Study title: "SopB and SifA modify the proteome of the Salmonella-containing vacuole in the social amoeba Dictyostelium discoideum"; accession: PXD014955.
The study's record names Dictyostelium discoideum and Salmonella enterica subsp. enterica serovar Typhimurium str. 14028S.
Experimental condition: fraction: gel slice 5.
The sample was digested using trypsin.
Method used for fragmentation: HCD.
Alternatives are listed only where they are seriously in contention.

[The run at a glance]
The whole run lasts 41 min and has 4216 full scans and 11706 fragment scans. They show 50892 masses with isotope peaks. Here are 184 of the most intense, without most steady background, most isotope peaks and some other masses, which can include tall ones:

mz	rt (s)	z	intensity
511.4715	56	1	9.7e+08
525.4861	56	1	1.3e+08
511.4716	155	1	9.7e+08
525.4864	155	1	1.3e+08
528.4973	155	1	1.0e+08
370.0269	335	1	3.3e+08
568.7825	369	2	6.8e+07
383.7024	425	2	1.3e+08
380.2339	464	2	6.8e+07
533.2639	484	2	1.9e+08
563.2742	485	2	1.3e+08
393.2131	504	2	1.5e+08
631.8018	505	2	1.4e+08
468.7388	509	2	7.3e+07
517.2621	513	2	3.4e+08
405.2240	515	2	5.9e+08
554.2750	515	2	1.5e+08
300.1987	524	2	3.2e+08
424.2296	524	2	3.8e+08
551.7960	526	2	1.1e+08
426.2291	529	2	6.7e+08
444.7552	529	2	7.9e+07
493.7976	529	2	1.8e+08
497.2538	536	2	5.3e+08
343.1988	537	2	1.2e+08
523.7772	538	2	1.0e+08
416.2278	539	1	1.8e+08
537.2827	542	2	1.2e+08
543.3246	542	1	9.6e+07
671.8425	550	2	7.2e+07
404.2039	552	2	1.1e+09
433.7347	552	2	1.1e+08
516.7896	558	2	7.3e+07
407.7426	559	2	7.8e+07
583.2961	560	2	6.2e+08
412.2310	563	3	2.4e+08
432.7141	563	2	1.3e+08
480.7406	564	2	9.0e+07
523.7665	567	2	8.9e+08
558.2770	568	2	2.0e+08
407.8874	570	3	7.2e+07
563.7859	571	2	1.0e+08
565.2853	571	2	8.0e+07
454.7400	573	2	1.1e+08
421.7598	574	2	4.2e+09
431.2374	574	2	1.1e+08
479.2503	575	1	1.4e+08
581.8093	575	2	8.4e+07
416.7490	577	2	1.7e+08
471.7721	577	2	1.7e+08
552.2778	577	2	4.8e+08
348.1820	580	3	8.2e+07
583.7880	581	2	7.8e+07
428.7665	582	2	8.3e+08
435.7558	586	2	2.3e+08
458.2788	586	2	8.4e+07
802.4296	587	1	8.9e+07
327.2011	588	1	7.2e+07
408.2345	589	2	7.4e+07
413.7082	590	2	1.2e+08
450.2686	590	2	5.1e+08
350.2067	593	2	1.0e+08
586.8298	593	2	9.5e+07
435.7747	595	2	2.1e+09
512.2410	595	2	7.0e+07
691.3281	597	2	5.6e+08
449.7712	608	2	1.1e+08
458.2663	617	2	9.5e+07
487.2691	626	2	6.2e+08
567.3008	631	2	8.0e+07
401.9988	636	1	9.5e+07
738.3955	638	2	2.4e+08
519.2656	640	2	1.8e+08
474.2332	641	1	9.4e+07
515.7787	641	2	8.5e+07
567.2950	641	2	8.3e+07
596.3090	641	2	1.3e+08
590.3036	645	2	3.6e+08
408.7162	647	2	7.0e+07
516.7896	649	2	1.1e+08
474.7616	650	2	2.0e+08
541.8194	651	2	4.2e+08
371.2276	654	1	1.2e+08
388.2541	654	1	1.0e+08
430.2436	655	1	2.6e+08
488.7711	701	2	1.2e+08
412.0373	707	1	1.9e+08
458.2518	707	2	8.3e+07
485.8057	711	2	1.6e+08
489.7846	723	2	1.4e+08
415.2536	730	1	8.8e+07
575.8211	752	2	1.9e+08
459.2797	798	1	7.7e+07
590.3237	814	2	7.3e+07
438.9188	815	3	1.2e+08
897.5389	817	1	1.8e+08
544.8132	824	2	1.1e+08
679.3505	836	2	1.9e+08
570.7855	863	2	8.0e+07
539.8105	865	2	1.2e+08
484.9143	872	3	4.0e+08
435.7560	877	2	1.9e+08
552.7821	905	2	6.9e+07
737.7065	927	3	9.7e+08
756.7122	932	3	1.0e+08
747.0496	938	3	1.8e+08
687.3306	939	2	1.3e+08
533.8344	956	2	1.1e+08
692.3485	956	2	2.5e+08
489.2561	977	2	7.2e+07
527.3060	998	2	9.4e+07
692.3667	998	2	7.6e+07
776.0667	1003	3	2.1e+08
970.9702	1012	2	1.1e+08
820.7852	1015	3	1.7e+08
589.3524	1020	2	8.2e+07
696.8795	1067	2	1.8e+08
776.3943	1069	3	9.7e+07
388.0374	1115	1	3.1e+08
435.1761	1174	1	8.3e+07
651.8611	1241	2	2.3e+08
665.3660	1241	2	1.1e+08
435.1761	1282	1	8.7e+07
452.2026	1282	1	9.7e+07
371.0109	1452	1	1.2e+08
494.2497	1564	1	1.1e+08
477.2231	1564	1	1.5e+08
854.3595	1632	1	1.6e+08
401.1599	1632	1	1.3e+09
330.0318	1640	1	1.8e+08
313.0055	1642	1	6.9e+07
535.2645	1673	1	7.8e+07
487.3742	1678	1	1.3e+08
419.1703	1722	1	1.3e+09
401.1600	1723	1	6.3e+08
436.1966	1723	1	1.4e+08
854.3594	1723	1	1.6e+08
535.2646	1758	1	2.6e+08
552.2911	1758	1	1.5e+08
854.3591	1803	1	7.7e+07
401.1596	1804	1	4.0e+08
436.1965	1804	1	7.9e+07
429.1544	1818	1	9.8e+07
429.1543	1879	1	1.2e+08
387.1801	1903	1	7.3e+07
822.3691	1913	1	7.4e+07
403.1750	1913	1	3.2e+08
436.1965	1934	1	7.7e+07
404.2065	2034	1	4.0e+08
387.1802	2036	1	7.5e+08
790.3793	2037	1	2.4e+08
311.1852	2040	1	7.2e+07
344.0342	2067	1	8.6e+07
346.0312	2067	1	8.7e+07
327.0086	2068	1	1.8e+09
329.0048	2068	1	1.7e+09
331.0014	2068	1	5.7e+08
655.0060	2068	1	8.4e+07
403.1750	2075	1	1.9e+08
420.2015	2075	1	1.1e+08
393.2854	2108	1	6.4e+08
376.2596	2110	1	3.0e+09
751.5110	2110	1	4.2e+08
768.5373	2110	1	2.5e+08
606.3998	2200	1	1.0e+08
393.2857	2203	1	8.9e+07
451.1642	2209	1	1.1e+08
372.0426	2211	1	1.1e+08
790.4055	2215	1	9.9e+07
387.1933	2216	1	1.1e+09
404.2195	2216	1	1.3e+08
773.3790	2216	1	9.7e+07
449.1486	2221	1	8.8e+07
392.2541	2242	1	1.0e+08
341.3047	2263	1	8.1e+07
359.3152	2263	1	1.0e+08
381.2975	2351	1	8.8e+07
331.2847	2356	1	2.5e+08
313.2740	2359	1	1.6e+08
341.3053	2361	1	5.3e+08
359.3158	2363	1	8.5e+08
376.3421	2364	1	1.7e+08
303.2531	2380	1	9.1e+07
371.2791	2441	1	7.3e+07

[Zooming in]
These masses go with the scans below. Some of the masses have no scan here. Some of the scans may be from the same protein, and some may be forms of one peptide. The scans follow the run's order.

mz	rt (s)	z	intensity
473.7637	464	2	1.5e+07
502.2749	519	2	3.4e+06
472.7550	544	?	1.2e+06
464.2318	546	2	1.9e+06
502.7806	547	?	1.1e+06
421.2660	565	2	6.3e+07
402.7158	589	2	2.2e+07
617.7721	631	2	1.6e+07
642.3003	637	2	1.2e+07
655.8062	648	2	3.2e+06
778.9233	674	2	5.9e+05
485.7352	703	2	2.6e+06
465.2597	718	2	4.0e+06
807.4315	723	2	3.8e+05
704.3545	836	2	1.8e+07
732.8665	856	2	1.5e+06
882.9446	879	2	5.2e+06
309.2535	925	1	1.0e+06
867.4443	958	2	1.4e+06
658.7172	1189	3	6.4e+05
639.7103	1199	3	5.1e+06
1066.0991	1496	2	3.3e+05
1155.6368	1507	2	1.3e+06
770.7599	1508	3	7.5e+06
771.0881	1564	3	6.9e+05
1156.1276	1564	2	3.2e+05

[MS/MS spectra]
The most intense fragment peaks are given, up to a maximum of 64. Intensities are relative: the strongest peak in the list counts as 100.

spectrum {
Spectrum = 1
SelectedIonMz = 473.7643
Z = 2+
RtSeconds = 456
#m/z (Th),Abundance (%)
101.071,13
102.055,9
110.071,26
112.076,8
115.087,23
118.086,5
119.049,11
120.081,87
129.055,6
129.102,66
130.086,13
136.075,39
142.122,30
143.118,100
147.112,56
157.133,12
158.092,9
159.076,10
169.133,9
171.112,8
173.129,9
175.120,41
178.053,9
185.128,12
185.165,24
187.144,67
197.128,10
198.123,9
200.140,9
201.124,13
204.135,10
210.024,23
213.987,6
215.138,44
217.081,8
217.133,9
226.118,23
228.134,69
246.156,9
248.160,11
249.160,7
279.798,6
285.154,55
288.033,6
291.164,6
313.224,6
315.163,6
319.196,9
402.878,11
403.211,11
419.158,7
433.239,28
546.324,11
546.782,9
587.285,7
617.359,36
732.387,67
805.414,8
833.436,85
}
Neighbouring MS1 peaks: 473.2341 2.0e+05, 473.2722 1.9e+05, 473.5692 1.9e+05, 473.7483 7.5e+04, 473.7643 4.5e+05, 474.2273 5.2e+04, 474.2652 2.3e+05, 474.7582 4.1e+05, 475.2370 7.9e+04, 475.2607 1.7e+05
Explained peaks: 147.11 y1; 248.16 y2; 319.20 y3; 433.24 y4; 546.32 y5; 617.36 y6; 732.39 y7; 833.44 y8; 215.14 b2; 129.10 y1-H2O; 130.09 y1-NH3; 197.13 b2-H2O; 187.14 a2
Top hit: ITDALNATK (99%)

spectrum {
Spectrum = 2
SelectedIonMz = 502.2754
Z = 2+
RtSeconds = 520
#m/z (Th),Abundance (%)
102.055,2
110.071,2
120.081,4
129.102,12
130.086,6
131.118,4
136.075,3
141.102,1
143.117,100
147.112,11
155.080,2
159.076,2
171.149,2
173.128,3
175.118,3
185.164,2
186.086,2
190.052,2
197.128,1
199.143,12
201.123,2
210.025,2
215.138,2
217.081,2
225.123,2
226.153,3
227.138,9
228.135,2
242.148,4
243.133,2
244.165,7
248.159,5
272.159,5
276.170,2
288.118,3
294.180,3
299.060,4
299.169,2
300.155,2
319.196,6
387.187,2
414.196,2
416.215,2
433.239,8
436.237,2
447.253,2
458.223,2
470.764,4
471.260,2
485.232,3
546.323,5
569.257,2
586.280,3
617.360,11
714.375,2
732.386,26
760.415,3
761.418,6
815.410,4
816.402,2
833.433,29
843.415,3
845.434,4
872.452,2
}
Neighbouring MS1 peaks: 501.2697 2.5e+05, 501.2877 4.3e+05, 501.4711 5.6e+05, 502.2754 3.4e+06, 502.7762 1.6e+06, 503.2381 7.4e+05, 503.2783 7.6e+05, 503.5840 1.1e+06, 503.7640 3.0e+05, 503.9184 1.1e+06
Relative to scan 1, this peptide measures about 57.02 Da heavier. Shared peaks include that scan's y1, y2, y3, y4, y5, y6, y7 and y8. Shifted by that mass: that scan's b2 to 272.16.
Explained peaks: 147.11 y1; 248.16 y2; 319.20 y3; 433.24 y4; 546.32 y5; 617.36 y6; 732.39 y7; 833.43 y8; 272.16 b2; 387.19 b3; 458.22 b4; 129.10 y1-H2O; 130.09 y1-NH3; 416.22 y4-NH3; 714.38 y7-H2O; 816.40 y8-NH3; 143.12 a1; 244.17 a2; 186.09 int. NA; 217.08 int. TD; 228.14 int. LN; 288.12 int. TDA; 299.17 int. ALN; 300.16 int. DAL; 414.20 int. DALN
Top hit: (cam)-ITDALNATK (80%); alternatively none of these (20%)

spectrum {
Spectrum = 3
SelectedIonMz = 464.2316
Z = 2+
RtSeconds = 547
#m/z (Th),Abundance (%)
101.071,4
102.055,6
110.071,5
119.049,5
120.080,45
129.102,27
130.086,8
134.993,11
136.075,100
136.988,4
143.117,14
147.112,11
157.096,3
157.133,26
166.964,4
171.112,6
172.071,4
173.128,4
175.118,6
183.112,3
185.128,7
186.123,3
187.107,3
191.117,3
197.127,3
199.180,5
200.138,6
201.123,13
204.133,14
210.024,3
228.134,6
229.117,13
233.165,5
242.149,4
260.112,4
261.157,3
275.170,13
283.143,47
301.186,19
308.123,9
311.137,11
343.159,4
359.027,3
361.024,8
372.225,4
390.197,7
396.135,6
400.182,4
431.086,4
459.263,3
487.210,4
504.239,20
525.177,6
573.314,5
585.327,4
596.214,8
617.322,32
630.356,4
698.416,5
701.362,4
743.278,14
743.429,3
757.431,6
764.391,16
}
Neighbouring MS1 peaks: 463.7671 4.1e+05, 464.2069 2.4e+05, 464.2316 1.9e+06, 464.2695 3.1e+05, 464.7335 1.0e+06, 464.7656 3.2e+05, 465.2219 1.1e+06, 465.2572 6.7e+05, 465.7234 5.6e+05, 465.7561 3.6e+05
Explained peaks: 147.11 y1; 390.20 y3; 504.24 y4; 617.32 y5; 764.39 y6; 311.14 b2; 129.10 y1-H2O; 130.09 y1-NH3; 200.14 y2-H2O; 201.12 y2-NH3; 487.21 y4-NH3; 283.14 a2; 228.13 int. IN; 233.17 int. FI-CO; 261.16 int. FI; 400.18 int. IND(cam); 120.08 imm(F); 136.08 imm(Y)
Top hit: YFIND(cam)AK (45%); alternatively YFINDAK(cam) (20%); alternatively none of these (35%)
The fragments leave the site open.

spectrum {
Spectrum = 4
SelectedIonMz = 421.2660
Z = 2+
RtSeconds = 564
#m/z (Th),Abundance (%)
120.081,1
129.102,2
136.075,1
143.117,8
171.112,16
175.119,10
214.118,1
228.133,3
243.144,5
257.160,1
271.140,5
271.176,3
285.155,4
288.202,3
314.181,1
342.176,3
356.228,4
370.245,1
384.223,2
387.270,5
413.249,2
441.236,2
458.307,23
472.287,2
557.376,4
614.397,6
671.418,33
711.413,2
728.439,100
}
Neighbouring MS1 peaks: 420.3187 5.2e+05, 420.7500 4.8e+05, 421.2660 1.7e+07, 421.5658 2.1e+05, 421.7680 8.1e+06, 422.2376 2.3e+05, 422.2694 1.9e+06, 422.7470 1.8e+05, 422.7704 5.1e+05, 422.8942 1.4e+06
Explained peaks: 175.12 y1; 288.20 y2; 387.27 y3; 458.31 y4; 557.38 y5; 614.40 y6; 671.42 y7; 728.44 y8; 171.11 b2; 228.13 b3; 285.16 b4; 384.22 b5; 271.18 y2-NH3; 370.25 y3-NH3; 711.41 y8-NH3; 143.12 a2; 257.16 a4; 356.23 a5; 214.12 int. GGV; 271.14 int. GGGV
Top hit: IGGGVAVIR (99%)

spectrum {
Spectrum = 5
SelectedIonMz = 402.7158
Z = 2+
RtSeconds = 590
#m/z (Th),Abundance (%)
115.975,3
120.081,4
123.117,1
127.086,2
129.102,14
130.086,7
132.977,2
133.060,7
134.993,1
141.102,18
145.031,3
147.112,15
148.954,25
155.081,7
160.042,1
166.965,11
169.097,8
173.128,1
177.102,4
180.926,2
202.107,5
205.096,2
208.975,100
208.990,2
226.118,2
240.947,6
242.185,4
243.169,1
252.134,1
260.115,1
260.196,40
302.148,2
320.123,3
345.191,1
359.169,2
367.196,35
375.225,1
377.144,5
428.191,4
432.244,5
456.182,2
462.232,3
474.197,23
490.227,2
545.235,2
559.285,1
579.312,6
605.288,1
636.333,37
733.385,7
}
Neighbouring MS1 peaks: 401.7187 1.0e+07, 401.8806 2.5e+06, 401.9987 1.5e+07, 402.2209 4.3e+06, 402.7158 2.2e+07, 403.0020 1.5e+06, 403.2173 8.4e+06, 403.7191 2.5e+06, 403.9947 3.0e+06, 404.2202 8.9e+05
Explained peaks: 147.11 y1; 260.20 y2; 375.23 y3; 432.24 y4; 579.31 y5; 636.33 y6; 733.39 y7; 367.20 y7++; 169.10 b2; 226.12 b3; 545.24 b6; 129.10 y1-H2O; 130.09 y1-NH3; 242.19 y2-H2O; 243.17 y2-NH3; 141.10 a2; 127.09 int. PG-CO; 155.08 int. PG; 177.10 int. GF-CO; 205.10 int. GF; 302.15 int. PGF; 320.12 int. FGD; 359.17 int. PGFG; 377.14 int. GFGD; 474.20 int. PGFGD; 120.08 imm(F)
Top hit: APGFGDLK (99%)

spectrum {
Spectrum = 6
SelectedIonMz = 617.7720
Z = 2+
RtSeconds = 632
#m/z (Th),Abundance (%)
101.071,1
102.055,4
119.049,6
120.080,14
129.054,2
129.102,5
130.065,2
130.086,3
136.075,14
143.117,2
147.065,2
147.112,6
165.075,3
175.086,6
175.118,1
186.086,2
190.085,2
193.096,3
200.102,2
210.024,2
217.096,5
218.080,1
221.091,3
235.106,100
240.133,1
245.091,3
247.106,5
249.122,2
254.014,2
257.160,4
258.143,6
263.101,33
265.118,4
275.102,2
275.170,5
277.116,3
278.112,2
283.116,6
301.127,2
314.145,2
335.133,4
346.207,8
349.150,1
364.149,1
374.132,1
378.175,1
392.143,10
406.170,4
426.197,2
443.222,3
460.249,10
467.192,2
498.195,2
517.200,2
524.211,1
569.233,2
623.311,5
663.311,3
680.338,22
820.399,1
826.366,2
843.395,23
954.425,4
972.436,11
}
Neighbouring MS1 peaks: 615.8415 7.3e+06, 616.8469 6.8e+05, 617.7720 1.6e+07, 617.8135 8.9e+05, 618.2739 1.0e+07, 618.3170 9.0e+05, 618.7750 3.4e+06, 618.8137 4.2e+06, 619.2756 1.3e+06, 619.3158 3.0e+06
Explained peaks: 147.11 y1; 275.17 y2; 346.21 y3; 460.25 y4; 623.31 y5; 680.34 y6; 843.40 y7; 972.44 y8; 263.10 b2; 392.14 b3; 129.10 y1-H2O; 130.09 y1-NH3; 257.16 y2-H2O; 258.14 y2-NH3; 443.22 y4-NH3; 663.31 y6-NH3; 826.37 y7-NH3; 954.43 y8-H2O; 245.09 b2-H2O; 374.13 b3-H2O; 235.11 a2; 364.15 a3; 186.09 int. NA; 193.10 int. YG-CO; 200.10 int. AQ; 221.09 int. YG; 249.12 int. FE-CO; 277.12 int. FE; 278.11 int. YN; 314.15 int. NAQ; 335.13 int. GYN; 349.15 int. YNA; 406.17 int. GYNA; 498.20 int. YGYN; 101.07 imm(Q); 102.06 imm(E); 120.08 imm(F); 136.08 imm(Y)
Top hit: DFEYGYNAQK (99%)

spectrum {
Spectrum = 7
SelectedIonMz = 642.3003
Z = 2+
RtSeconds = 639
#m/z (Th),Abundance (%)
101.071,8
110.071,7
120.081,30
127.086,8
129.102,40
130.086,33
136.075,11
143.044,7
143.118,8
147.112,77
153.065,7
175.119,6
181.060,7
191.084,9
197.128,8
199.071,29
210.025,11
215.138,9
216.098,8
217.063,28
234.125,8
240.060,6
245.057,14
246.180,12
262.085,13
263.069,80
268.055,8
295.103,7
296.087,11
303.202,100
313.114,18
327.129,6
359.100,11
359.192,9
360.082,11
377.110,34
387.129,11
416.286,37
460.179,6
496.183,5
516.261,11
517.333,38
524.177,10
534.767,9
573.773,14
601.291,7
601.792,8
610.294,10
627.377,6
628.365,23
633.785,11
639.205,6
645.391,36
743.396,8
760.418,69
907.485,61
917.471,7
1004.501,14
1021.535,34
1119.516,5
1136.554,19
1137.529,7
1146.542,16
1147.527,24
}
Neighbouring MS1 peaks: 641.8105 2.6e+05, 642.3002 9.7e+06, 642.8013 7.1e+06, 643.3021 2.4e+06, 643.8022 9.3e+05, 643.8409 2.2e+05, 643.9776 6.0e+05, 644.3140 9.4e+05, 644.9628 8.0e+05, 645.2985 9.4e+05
Explained peaks: 147.11 y1; 246.18 y2; 303.20 y3; 416.29 y4; 517.33 y5; 645.39 y6; 760.42 y7; 907.49 y8; 1021.54 y9; 1136.55 y10; 263.07 b2; 377.11 b3; 524.18 b4; 639.21 b5; 129.10 y1-H2O; 130.09 y1-NH3; 627.38 y6-H2O; 628.37 y6-NH3; 743.40 y7-NH3; 1004.50 y9-NH3; 199.07 b2-CH4SO; 245.06 b2-H2O; 313.11 b3-CH4SO; 359.10 b3-H2O; 360.08 b3-NH3; 460.18 b4-CH4SO; 496.18 a4; 633.79 precursor-NH3++; 197.13 int. TI-H2O; 215.14 int. TI; 101.07 imm(Q); 120.08 imm(F)
Top hit: M(ox)DNFDQTIGVK (99%)

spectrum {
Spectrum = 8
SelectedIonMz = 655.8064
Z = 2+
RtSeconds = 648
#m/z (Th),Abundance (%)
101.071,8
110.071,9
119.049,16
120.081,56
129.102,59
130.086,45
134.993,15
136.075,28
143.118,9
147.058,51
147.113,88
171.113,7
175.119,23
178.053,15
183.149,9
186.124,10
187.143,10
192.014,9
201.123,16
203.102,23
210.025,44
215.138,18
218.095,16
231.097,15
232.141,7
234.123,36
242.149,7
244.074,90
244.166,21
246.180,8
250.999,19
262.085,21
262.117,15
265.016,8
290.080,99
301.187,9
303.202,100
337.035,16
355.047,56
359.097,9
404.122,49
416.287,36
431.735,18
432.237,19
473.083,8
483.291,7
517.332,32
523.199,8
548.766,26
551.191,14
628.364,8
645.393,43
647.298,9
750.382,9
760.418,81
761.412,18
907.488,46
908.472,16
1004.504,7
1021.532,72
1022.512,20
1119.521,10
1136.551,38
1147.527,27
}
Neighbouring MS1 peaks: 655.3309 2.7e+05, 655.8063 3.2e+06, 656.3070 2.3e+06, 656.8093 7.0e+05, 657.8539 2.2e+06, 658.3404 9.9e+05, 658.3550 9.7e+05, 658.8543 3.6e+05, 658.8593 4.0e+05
Relative to scan 7, the neutral mass is about 27.01 Da heavier. The peaks in common include that scan's y3, y4, y5, y6, y7, y8, y9 and y10. Moved by the same mass: that scan's b2 to 290.08, b3 to 404.12, b4 to 551.19.
Explained peaks: 147.11 y1; 246.18 y2; 303.20 y3; 416.29 y4; 517.33 y5; 645.39 y6; 760.42 y7; 907.49 y8; 1021.53 y9; 1136.55 y10; 290.08 b2; 404.12 b3; 551.19 b4; 129.10 y1-H2O; 130.09 y1-NH3; 628.36 y6-NH3; 1004.50 y9-NH3; 1119.52 y10-NH3; 147.06 a1; 262.09 a2; 523.20 a4; 647.30 precursor-NH3++; 143.12 int. IG-CO; 171.11 int. IG; 187.14 int. TI-CO; 215.14 int. TI; 234.12 int. NF-CO; 262.12 int. NF; 101.07 imm(Q); 120.08 imm(F)
Top hit: (carb)-MDNFDQTIGVK (90%)

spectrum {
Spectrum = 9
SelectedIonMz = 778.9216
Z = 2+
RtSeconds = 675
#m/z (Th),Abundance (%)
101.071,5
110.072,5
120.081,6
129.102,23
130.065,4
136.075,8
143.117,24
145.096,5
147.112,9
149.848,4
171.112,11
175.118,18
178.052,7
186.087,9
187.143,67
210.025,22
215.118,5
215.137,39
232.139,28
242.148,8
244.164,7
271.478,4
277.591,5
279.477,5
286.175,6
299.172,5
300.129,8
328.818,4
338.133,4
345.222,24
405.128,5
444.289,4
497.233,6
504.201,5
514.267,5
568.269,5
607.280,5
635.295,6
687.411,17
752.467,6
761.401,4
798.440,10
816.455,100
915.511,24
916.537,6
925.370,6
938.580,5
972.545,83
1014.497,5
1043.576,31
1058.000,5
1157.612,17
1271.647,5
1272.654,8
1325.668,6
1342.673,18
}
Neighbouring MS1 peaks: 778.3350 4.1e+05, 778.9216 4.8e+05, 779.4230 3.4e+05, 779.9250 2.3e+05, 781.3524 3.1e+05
Explained peaks: 175.12 y1; 232.14 y2; 345.22 y3; 444.29 y4; 687.41 y7; 816.46 y8; 915.51 y9; 972.55 y10; 1043.58 y11; 1157.61 y12; 1271.65 y13; 215.14 b2; 286.18 b3; 798.44 y8-H2O; 1325.67 y14-NH3; 497.23 b5-NH3; 568.27 b6-NH3; 187.14 a2; 143.12 int. IG-CO; 171.11 int. IG; 186.09 int. AN; 299.17 int. IAN; 300.13 int. ANN
Top hit: TIANNAGVEGSVVIGR (99%)

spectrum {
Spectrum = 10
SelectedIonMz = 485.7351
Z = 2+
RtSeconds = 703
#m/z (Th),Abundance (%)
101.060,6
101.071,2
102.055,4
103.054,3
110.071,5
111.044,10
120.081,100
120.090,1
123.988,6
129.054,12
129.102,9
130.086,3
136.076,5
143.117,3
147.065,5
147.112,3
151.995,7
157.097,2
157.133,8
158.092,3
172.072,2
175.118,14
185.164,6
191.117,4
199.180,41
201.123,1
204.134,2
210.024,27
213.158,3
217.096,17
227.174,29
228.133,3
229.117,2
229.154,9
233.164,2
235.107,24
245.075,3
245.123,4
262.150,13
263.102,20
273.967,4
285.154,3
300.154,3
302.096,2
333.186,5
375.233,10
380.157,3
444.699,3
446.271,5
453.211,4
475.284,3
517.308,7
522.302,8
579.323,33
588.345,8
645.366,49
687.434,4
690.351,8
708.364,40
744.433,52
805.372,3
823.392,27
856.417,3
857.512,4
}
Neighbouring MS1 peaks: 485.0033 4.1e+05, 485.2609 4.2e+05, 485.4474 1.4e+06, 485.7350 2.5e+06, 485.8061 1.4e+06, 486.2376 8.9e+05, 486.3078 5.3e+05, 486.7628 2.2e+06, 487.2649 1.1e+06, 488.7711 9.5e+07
Explained peaks: 175.12 y1; 262.15 y2; 375.23 y3; 522.30 y4; 579.32 y5; 708.36 y6; 823.39 y7; 263.10 b2; 158.09 y1-NH3; 245.12 y2-NH3; 690.35 y6-H2O; 235.11 a2; 201.12 int. IS; 245.08 int. DQ(deam); 302.10 int. DQ(deam)G; 120.08 imm(F)
Top hit: FDQ(deam)GFISR (99%)

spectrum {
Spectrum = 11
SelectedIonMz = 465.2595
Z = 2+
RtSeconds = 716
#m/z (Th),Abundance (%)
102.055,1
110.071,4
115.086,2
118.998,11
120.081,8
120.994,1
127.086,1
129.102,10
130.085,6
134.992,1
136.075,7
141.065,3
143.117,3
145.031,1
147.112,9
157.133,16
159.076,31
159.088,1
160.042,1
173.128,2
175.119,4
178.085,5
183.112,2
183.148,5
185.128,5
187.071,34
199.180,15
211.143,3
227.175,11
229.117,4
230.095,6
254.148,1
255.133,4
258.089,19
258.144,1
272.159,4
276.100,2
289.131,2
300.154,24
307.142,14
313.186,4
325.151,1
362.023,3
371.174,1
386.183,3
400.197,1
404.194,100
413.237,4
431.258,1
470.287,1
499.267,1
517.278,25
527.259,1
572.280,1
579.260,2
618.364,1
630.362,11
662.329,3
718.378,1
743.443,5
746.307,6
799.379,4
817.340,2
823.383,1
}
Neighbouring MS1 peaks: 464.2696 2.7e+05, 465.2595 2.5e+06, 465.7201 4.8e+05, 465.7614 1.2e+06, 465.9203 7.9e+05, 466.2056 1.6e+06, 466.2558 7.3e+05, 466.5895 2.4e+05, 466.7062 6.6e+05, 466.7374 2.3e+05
Explained peaks: 147.11 y1; 307.14 y2; 404.19 y3; 517.28 y4; 630.36 y5; 743.44 y6; 187.07 b2; 300.15 b3; 413.24 b4; 129.10 y1-H2O; 130.09 y1-NH3; 289.13 y2-H2O; 386.18 y3-H2O; 499.27 y4-H2O; 159.08 a2; 272.16 a3; 157.13 int. AL-CO; 183.15 int. IP-CO; 185.13 int. AL; 199.18 int. LL-CO; 211.14 int. IP; 227.18 int. LL; 230.10 int. PC(cam)-CO; 258.09 int. PC(cam); 371.17 int. IPC(cam)
Top hit: DALLIPC(cam)K (99%)

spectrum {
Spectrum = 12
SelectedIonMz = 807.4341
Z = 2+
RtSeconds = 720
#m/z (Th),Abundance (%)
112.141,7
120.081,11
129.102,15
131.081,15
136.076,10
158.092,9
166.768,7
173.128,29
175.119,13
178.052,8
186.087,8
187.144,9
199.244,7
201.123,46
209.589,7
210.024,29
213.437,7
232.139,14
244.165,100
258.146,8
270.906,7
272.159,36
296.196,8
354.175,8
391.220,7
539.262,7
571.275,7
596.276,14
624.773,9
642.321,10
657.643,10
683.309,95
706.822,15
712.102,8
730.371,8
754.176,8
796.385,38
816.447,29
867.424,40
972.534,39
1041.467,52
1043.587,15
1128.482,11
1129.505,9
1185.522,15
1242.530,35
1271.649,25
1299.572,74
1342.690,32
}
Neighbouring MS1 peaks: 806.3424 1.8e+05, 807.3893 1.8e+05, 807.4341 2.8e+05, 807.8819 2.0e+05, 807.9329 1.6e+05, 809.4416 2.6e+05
Explained peaks: 175.12 y1; 232.14 y2; 816.45 y8; 972.53 y10; 1043.59 y11; 1271.65 y13; 1342.69 y14; 272.16 b2; 571.28 b5; 642.32 b6; 158.09 y1-NH3; 131.08 a1; 244.17 a2
Top hit: (cam)-TIANNAGVEGSVVIGR (30%); alternatively none of these (70%)

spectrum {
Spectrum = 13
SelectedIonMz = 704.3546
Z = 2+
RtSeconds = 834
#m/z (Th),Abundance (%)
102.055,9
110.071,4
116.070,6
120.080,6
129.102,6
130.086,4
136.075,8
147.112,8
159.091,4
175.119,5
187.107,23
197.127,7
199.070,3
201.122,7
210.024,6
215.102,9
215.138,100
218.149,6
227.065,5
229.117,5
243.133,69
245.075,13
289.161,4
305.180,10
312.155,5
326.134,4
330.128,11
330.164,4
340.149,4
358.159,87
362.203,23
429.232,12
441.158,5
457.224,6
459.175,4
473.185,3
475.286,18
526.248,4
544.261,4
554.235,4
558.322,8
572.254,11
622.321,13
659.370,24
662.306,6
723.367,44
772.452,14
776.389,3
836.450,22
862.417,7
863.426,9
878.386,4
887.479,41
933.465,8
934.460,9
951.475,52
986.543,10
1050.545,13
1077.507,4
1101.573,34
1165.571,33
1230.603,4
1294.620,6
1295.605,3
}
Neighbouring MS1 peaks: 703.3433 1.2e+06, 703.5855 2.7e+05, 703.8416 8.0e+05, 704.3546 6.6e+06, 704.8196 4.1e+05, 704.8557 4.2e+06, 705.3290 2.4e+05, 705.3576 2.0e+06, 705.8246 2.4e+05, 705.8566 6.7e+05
Explained peaks: 147.11 y1; 218.15 y2; 305.18 y3; 362.20 y4; 475.29 y5; 622.32 y6; 723.37 y7; 836.45 y8; 951.48 y9; 1050.55 y10; 1165.57 y11; 1294.62 y12; 243.13 b2; 358.16 b3; 457.22 b4; 572.25 b5; 129.10 y1-H2O; 130.09 y1-NH3; 201.12 y2-NH3; 558.32 y6-CH4SO; 659.37 y7-CH4SO; 772.45 y8-CH4SO; 887.48 y9-CH4SO; 933.47 y9-H2O; 986.54 y10-CH4SO; 1101.57 y11-CH4SO; 340.15 b3-H2O; 215.14 a2; 330.16 a3; 429.23 a4; 544.26 a5; 187.11 int. DV-CO; 215.10 int. DV; 227.07 int. ED-H2O; 229.12 int. DI; 245.08 int. ED; 330.13 int. DVD; 102.06 imm(E); 934.46 y9-H2O iso1
Top hit: LEDVDITM(ox)LGSAK (99%)

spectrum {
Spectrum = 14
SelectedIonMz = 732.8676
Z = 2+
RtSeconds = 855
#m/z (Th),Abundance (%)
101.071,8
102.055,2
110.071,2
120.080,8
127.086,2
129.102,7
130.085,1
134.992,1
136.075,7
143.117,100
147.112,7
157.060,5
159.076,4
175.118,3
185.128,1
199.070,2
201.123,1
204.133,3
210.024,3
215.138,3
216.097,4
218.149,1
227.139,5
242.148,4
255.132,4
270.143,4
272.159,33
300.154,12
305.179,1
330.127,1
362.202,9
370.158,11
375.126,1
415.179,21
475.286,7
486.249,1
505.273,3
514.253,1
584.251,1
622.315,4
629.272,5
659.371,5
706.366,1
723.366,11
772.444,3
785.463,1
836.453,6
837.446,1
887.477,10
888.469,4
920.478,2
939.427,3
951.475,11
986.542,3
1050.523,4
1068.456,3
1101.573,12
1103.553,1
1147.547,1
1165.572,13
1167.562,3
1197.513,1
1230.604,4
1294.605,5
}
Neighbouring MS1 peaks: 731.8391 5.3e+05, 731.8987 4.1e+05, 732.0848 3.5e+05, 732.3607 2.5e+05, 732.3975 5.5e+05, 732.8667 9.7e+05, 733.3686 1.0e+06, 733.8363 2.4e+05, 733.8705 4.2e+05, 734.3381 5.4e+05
Against scan 13, this peptide measures about 57.03 Da heavier. Shared peaks include scan 13's y4, y5, y6, y7, y8, y9, y11 and y12. Shifted by that mass: that scan's b2 to 300.15, b3 to 415.18, b4 to 514.25, b5 to 629.27.
Explained peaks: 147.11 y1; 218.15 y2; 305.18 y3; 362.20 y4; 475.29 y5; 622.32 y6; 723.37 y7; 836.45 y8; 951.48 y9; 1165.57 y11; 1294.61 y12; 300.15 b2; 415.18 b3; 514.25 b4; 629.27 b5; 129.10 y1-H2O; 130.09 y1-NH3; 201.12 y2-NH3; 659.37 y7-CH4SO; 887.48 y9-CH4SO; 986.54 y10-CH4SO; 1101.57 y11-CH4SO; 1147.55 y11-H2O; 143.12 a1; 272.16 a2; 486.25 a4; 159.08 int. SA; 215.14 int. IT; 216.10 int. GSA; 330.13 int. DVD; 102.06 imm(E)
Top hit: (cam)-LEDVDITM(ox)LGSAK (85%); alternatively none of these (15%)

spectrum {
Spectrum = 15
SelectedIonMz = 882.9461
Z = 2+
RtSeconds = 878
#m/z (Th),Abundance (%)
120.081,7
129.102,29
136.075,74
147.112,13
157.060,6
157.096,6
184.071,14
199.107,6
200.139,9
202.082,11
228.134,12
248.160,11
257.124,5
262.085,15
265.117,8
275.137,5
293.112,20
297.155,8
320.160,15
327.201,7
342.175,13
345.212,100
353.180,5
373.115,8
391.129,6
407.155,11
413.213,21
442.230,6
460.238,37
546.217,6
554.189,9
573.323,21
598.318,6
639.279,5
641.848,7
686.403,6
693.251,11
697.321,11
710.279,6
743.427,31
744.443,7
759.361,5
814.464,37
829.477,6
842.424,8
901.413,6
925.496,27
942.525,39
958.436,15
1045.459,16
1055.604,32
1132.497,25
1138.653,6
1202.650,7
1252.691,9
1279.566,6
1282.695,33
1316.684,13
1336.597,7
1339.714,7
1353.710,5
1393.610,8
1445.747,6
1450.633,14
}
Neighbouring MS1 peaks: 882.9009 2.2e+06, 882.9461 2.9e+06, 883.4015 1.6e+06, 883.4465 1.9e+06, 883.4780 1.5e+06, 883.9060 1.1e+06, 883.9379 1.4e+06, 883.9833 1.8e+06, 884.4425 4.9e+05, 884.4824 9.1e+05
Explained peaks: 147.11 y1; 248.16 y2; 345.21 y3; 460.24 y4; 573.32 y5; 686.40 y6; 743.43 y7; 814.46 y8; 942.53 y9; 1055.60 y10; 1202.65 y11; 1316.68 y12; 157.10 b2; 320.16 b3; 710.28 b6; 327.20 y3-H2O; 442.23 y4-H2O; 925.50 y9-NH3; 1252.69 y12-CH4SO; 546.22 b5-NH3; 693.25 b6-NH3; 759.36 b7-CH4SO; 129.10 a2; 199.11 int. PT; 257.12 int. QAG; 262.09 int. NM(ox); 265.12 int. YE-CO; 293.11 int. YE; 373.12 int. ENM(ox)-H2O; 391.13 int. ENM(ox); 407.16 int. YEN; 554.19 int. YENM(ox); 136.08 imm(Y)
Top hit: GVYENM(ox)IQAGIIDPTK (99%)

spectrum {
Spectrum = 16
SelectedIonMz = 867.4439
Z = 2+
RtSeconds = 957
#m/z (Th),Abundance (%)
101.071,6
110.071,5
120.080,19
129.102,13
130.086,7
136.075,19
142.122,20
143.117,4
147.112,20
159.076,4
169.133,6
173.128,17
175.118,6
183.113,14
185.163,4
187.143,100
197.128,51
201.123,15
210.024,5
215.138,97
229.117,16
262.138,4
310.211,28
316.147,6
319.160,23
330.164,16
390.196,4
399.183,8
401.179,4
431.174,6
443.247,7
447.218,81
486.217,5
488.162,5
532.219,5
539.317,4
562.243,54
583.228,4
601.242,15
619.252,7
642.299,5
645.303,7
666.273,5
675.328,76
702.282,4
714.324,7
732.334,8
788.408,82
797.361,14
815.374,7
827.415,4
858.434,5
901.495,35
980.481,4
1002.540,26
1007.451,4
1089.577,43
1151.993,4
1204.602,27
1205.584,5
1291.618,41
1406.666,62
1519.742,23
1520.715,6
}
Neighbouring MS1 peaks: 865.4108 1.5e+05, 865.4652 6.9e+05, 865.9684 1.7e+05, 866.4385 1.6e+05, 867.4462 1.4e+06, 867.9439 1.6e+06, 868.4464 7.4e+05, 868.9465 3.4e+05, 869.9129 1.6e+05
Explained peaks: 147.11 y1; 262.14 y2; 319.16 y3; 390.20 y4; 447.22 y5; 562.24 y6; 675.33 y7; 788.41 y8; 901.50 y9; 1002.54 y10; 1089.58 y11; 1204.60 y12; 1406.67 y14; 1519.74 y15; 215.14 b2; 443.25 b4; 645.30 b6; 732.33 b7; 129.10 y1-H2O; 130.09 y1-NH3; 197.13 b2-H2O; 310.21 b3-H2O; 714.32 b7-H2O; 815.37 b8-H2O; 187.14 a2; 858.43 precursor-H2O++; 201.12 int. ID-CO; 229.12 int. ID; 316.15 int. IDS; 330.16 int. TID; 431.17 int. IDSD
Top hit: ITIDSDSTIILDGAGDK (99%)

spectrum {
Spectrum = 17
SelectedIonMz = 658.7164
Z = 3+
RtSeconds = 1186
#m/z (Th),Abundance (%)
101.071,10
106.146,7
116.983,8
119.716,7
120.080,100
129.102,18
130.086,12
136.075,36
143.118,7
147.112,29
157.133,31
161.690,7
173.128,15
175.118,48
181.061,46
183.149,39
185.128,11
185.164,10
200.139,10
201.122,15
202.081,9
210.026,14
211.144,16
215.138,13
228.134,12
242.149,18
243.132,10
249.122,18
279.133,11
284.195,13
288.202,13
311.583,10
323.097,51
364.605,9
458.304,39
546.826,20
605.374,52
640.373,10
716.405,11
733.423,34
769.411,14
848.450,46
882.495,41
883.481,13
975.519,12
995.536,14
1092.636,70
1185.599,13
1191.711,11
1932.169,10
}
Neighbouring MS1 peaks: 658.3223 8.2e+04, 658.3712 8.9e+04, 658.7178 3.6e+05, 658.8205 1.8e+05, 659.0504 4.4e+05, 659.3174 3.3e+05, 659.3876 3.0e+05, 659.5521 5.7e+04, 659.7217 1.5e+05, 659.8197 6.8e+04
Explained peaks: 147.11 y1; 640.37 y5; 769.41 y6; 546.83 y9++; 1191.71 y10; 201.12 b2; 882.50 b8; 1092.64 b10; 129.10 y1-H2O; 130.09 y1-NH3; 173.13 a2; 101.07 imm(Q)
Top hit: ISNVQQLVPILELVH(cam)SK (35%); alternatively none of these (65%)

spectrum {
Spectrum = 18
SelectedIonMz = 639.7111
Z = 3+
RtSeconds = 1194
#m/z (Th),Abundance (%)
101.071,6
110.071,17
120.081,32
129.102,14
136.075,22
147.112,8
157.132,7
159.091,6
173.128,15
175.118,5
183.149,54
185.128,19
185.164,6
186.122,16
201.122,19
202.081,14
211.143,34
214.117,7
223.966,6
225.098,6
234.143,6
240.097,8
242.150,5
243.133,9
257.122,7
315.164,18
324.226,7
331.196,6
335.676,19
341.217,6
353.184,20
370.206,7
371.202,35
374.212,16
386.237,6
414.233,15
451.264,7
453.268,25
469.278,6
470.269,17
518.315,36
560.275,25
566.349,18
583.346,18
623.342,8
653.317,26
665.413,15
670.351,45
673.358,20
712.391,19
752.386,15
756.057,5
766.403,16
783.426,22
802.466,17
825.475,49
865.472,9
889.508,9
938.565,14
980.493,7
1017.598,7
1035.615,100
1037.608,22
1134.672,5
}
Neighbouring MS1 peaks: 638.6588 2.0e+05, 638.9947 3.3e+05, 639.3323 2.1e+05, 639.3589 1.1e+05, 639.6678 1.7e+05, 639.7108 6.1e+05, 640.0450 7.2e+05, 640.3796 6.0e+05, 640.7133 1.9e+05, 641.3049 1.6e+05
Explained peaks: 147.11 y1; 234.14 y2; 371.20 y3; 470.27 y4; 583.35 y5; 712.39 y6; 825.48 y7; 938.57 y8; 1035.62 y9; 518.32 y9++; 1134.67 y10; 201.12 b2; 315.16 b3; 414.23 b4; 670.35 b6; 783.43 b7; 129.10 y1-H2O; 353.18 y3-H2O; 1017.60 y9-H2O; 653.32 b6-NH3; 766.40 b7-NH3; 865.47 b8-NH3; 173.13 a2; 386.24 a4; 183.15 int. PI-CO; 186.12 int. NV-CO; 202.08 int. SN; 211.14 int. PI; 214.12 int. NV; 225.10 int. HS; 242.15 int. QL; 243.13 int. LE; 257.12 int. QQ; 324.23 int. PIL; 341.22 int. QLV; 370.21 int. QQL; 453.27 int. PILE; 469.28 int. VQQL; 566.35 int. PILEL; 101.07 imm(Q); 110.07 imm(H)
Top hit: ISNVQQLVPILELVHSK (99%)

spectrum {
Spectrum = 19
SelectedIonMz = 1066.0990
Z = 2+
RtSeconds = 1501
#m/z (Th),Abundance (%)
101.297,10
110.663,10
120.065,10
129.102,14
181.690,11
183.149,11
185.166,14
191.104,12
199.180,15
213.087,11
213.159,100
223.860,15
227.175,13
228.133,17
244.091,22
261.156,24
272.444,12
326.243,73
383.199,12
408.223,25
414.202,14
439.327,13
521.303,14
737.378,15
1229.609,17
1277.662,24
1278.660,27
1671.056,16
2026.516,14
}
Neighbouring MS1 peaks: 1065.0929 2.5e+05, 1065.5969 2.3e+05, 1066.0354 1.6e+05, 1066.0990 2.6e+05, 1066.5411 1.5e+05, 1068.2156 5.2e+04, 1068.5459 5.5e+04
Explained peaks: 261.16 y2; 408.22 y3; 521.30 y4; 1277.66 y12; 213.16 b2; 326.24 b3; 439.33 b4; 129.10 y1-H2O; 185.17 a2; 199.18 int. II-CO; 227.18 int. II; 228.13 int. NI; 244.09 int. GDA; 1278.66 y12 iso1
Top hit: LVIIADNIEGDALSALIFNK at M+2 (90%)

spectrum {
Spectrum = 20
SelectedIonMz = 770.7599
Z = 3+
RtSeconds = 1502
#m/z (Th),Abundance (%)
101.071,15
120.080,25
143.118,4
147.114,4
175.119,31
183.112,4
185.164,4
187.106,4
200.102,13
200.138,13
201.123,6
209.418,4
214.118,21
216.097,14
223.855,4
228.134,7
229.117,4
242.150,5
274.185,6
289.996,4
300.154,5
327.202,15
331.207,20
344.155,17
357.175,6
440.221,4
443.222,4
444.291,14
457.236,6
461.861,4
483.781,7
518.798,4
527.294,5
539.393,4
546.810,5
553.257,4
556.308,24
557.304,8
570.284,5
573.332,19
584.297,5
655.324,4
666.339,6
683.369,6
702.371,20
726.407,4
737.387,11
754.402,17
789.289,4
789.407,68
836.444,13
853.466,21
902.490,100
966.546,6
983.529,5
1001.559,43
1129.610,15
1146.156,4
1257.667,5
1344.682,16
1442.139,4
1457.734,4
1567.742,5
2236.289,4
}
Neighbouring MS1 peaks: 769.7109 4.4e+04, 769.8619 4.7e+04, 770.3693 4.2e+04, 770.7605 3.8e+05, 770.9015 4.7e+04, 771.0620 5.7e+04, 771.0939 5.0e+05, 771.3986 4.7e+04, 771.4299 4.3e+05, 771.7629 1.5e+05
Explained peaks: 175.12 y1; 274.19 y2; 331.21 y3; 444.29 y4; 573.33 y5; 702.37 y6; 789.41 y7; 902.49 y8; 1001.56 y9; 1129.61 y10; 1257.67 y12; 1344.68 y13; 214.12 b2; 327.20 b3; 570.28 b5; 683.37 b6; 754.40 b7; 853.47 b8; 966.55 b9; 556.31 y5-NH3; 983.53 y19-H2O++; 553.26 b5-NH3; 666.34 b6-NH3; 737.39 b7-NH3; 836.44 b8-NH3; 726.41 a7; 183.11 int. IS-H2O; 200.10 int. AQ; 200.14 int. NL-CO; 201.12 int. IS; 216.10 int. SGA; 228.13 int. NL; 229.12 int. DI; 242.15 int. LQ; 300.15 int. DIA; 344.16 int. SGAQ; 357.18 int. LQD; 101.07 imm(Q)
Top hit: VNLQDIAVISGAQVISEELGVR (99%)

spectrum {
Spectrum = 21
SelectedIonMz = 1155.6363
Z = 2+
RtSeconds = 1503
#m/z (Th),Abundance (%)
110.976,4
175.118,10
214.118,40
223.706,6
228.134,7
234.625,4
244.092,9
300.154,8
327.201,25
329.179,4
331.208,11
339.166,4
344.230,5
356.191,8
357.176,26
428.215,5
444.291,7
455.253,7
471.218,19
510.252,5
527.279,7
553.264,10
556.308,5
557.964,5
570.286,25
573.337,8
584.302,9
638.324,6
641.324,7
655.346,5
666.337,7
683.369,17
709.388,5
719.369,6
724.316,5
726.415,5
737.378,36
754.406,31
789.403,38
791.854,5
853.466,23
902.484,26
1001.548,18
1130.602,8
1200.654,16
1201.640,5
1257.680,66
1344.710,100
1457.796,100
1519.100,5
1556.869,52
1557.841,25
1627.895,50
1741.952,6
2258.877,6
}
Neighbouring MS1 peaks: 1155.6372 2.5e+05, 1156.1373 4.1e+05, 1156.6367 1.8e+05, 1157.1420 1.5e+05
Same neutral mass as scan 20, at another charge and at about the same time. Shared peaks include that scan's y3, y4, y5, y7, y8, y9, y12 and y13.
Explained peaks: 175.12 y1; 331.21 y3; 444.29 y4; 573.34 y5; 789.40 y7; 902.48 y8; 1001.55 y9; 1200.65 y11; 1257.68 y12; 1344.71 y13; 1457.80 y14; 1556.87 y15; 1627.90 y16; 214.12 b2; 327.20 b3; 570.29 b5; 683.37 b6; 754.41 b7; 853.47 b8; 556.31 y5-NH3; 553.26 b5-NH3; 666.34 b6-NH3; 737.38 b7-NH3; 726.42 a7; 228.13 int. NL; 244.09 int. QD; 300.15 int. DIA; 329.18 int. ISGA; 356.19 int. NLQ; 357.18 int. LQD; 428.22 int. QDIA; 471.22 int. NLQD
Top hit: VNLQDIAVISGAQVISEELGVR (99%)

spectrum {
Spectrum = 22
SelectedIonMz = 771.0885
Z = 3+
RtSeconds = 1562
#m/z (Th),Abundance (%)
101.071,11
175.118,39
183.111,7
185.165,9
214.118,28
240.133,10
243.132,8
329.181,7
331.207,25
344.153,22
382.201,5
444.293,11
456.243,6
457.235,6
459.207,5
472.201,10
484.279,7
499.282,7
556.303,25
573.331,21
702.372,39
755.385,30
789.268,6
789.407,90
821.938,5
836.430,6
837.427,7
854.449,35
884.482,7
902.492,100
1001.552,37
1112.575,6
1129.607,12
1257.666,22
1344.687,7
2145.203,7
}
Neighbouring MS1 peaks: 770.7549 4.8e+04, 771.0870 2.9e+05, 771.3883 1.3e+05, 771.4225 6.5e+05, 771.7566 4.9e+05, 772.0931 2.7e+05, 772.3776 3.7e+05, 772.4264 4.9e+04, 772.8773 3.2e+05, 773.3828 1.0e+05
Compared with scan 21, this peptide measures about 0.99 Da heavier. Recurring here: that scan's y3, y4, y5, y7, y8, y9, y12 and y13. Moved by the same mass: scan 21's b7 to 755.39, b8 to 854.45.
Explained peaks: 175.12 y1; 331.21 y3; 444.29 y4; 573.33 y5; 702.37 y6; 789.41 y7; 902.49 y8; 1001.55 y9; 1129.61 y10; 1257.67 y12; 1344.69 y13; 214.12 b2; 456.24 b4; 755.39 b7; 854.45 b8; 556.30 y5-NH3; 884.48 y8-H2O; 1112.58 y10-NH3; 836.43 b8-H2O; 837.43 b8-NH3; 243.13 int. LQ(deam); 329.18 int. ISGA; 344.15 int. SGAQ; 459.21 int. ISEE; 472.20 int. NLQ(deam)D; 101.07 imm(Q)
Top hit: VNLQ(deam)DIAVISGAQVISEELGVR (95%)

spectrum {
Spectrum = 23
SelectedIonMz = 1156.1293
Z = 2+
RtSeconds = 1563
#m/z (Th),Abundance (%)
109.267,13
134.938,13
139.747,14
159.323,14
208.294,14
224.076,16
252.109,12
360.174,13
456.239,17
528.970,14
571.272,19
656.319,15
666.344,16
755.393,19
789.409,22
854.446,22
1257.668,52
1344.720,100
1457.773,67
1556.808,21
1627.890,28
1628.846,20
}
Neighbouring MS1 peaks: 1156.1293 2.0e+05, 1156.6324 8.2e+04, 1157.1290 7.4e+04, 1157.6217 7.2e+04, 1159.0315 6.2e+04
Explained peaks: 789.41 y7; 1257.67 y12; 1344.72 y13; 1457.77 y14; 1627.89 y16; 456.24 b4; 571.27 b5; 755.39 b7; 854.45 b8; 666.34 b6-H2O
Top hit: VN(deam)LQDIAVISGAQVISEELGVR (45%); alternatively VNLQ(deam)DIAVISGAQVISEELGVR (45%)
The fragments leave the site open.

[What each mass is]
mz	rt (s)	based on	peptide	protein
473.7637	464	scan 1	ITDALNATK	hspA
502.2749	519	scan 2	(cam)-ITDALNATK (uncertain)	hspA, if the peptide is right
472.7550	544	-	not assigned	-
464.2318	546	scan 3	YFIND(cam)AK (only a guess)	hspA, if the peptide is right
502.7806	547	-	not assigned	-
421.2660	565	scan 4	IGGGVAVIR	hspA
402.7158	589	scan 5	APGFGDLK	hspA
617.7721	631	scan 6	DFEYGYNAQK	hspA
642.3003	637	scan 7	M(ox)DNFDQTIGVK	hspA
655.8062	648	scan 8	(carb)-MDNFDQTIGVK	hspA
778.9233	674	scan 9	TIANNAGVEGSVVIGR	hspA
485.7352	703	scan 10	FDQ(deam)GFISR	hspA
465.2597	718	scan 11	DALLIPC(cam)K	hspA
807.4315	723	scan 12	(cam)-TIANNAGVEGSVVIGR (only a guess)	hspA, if the peptide is right
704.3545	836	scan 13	LEDVDITM(ox)LGSAK	hspA
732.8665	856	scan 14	(cam)-LEDVDITM(ox)LGSAK	hspA
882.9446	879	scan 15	GVYENM(ox)IQAGIIDPTK	hspA
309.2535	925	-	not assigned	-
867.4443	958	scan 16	ITIDSDSTIILDGAGDK	hspA
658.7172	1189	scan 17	ISNVQQLVPILELVH(cam)SK (only a guess)	hspA, if the peptide is right
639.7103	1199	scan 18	ISNVQQLVPILELVHSK	hspA
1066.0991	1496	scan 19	LVIIADNIEGDALSALIFNK at M+2	hspA
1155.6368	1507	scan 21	VNLQDIAVISGAQVISEELGVR	hspA
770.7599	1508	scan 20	VNLQDIAVISGAQVISEELGVR	hspA
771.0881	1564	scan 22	VNLQ(deam)DIAVISGAQVISEELGVR	hspA
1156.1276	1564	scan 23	VN(deam)LQDIAVISGAQVISEELGVR (site uncertain)	hspA

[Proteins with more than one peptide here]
- Scans 1, 4, 5, 6, 7, 8, 9, 10, 11, 13, 14, 15, 16, 18, 19, 20, 21, 22 and 23: 14 peptides of 60 kDa heat shock protein, mitochondrial (hspA, Q54J97). These scans cover residues 212-219, 244-260, 264-283, 294-301, 303-337, 339-355, 388-396, 412-420, 447-457, 461-484 and 490-515 of its 556 residues. Scans 2, 3, 12 and 17 may belong here too.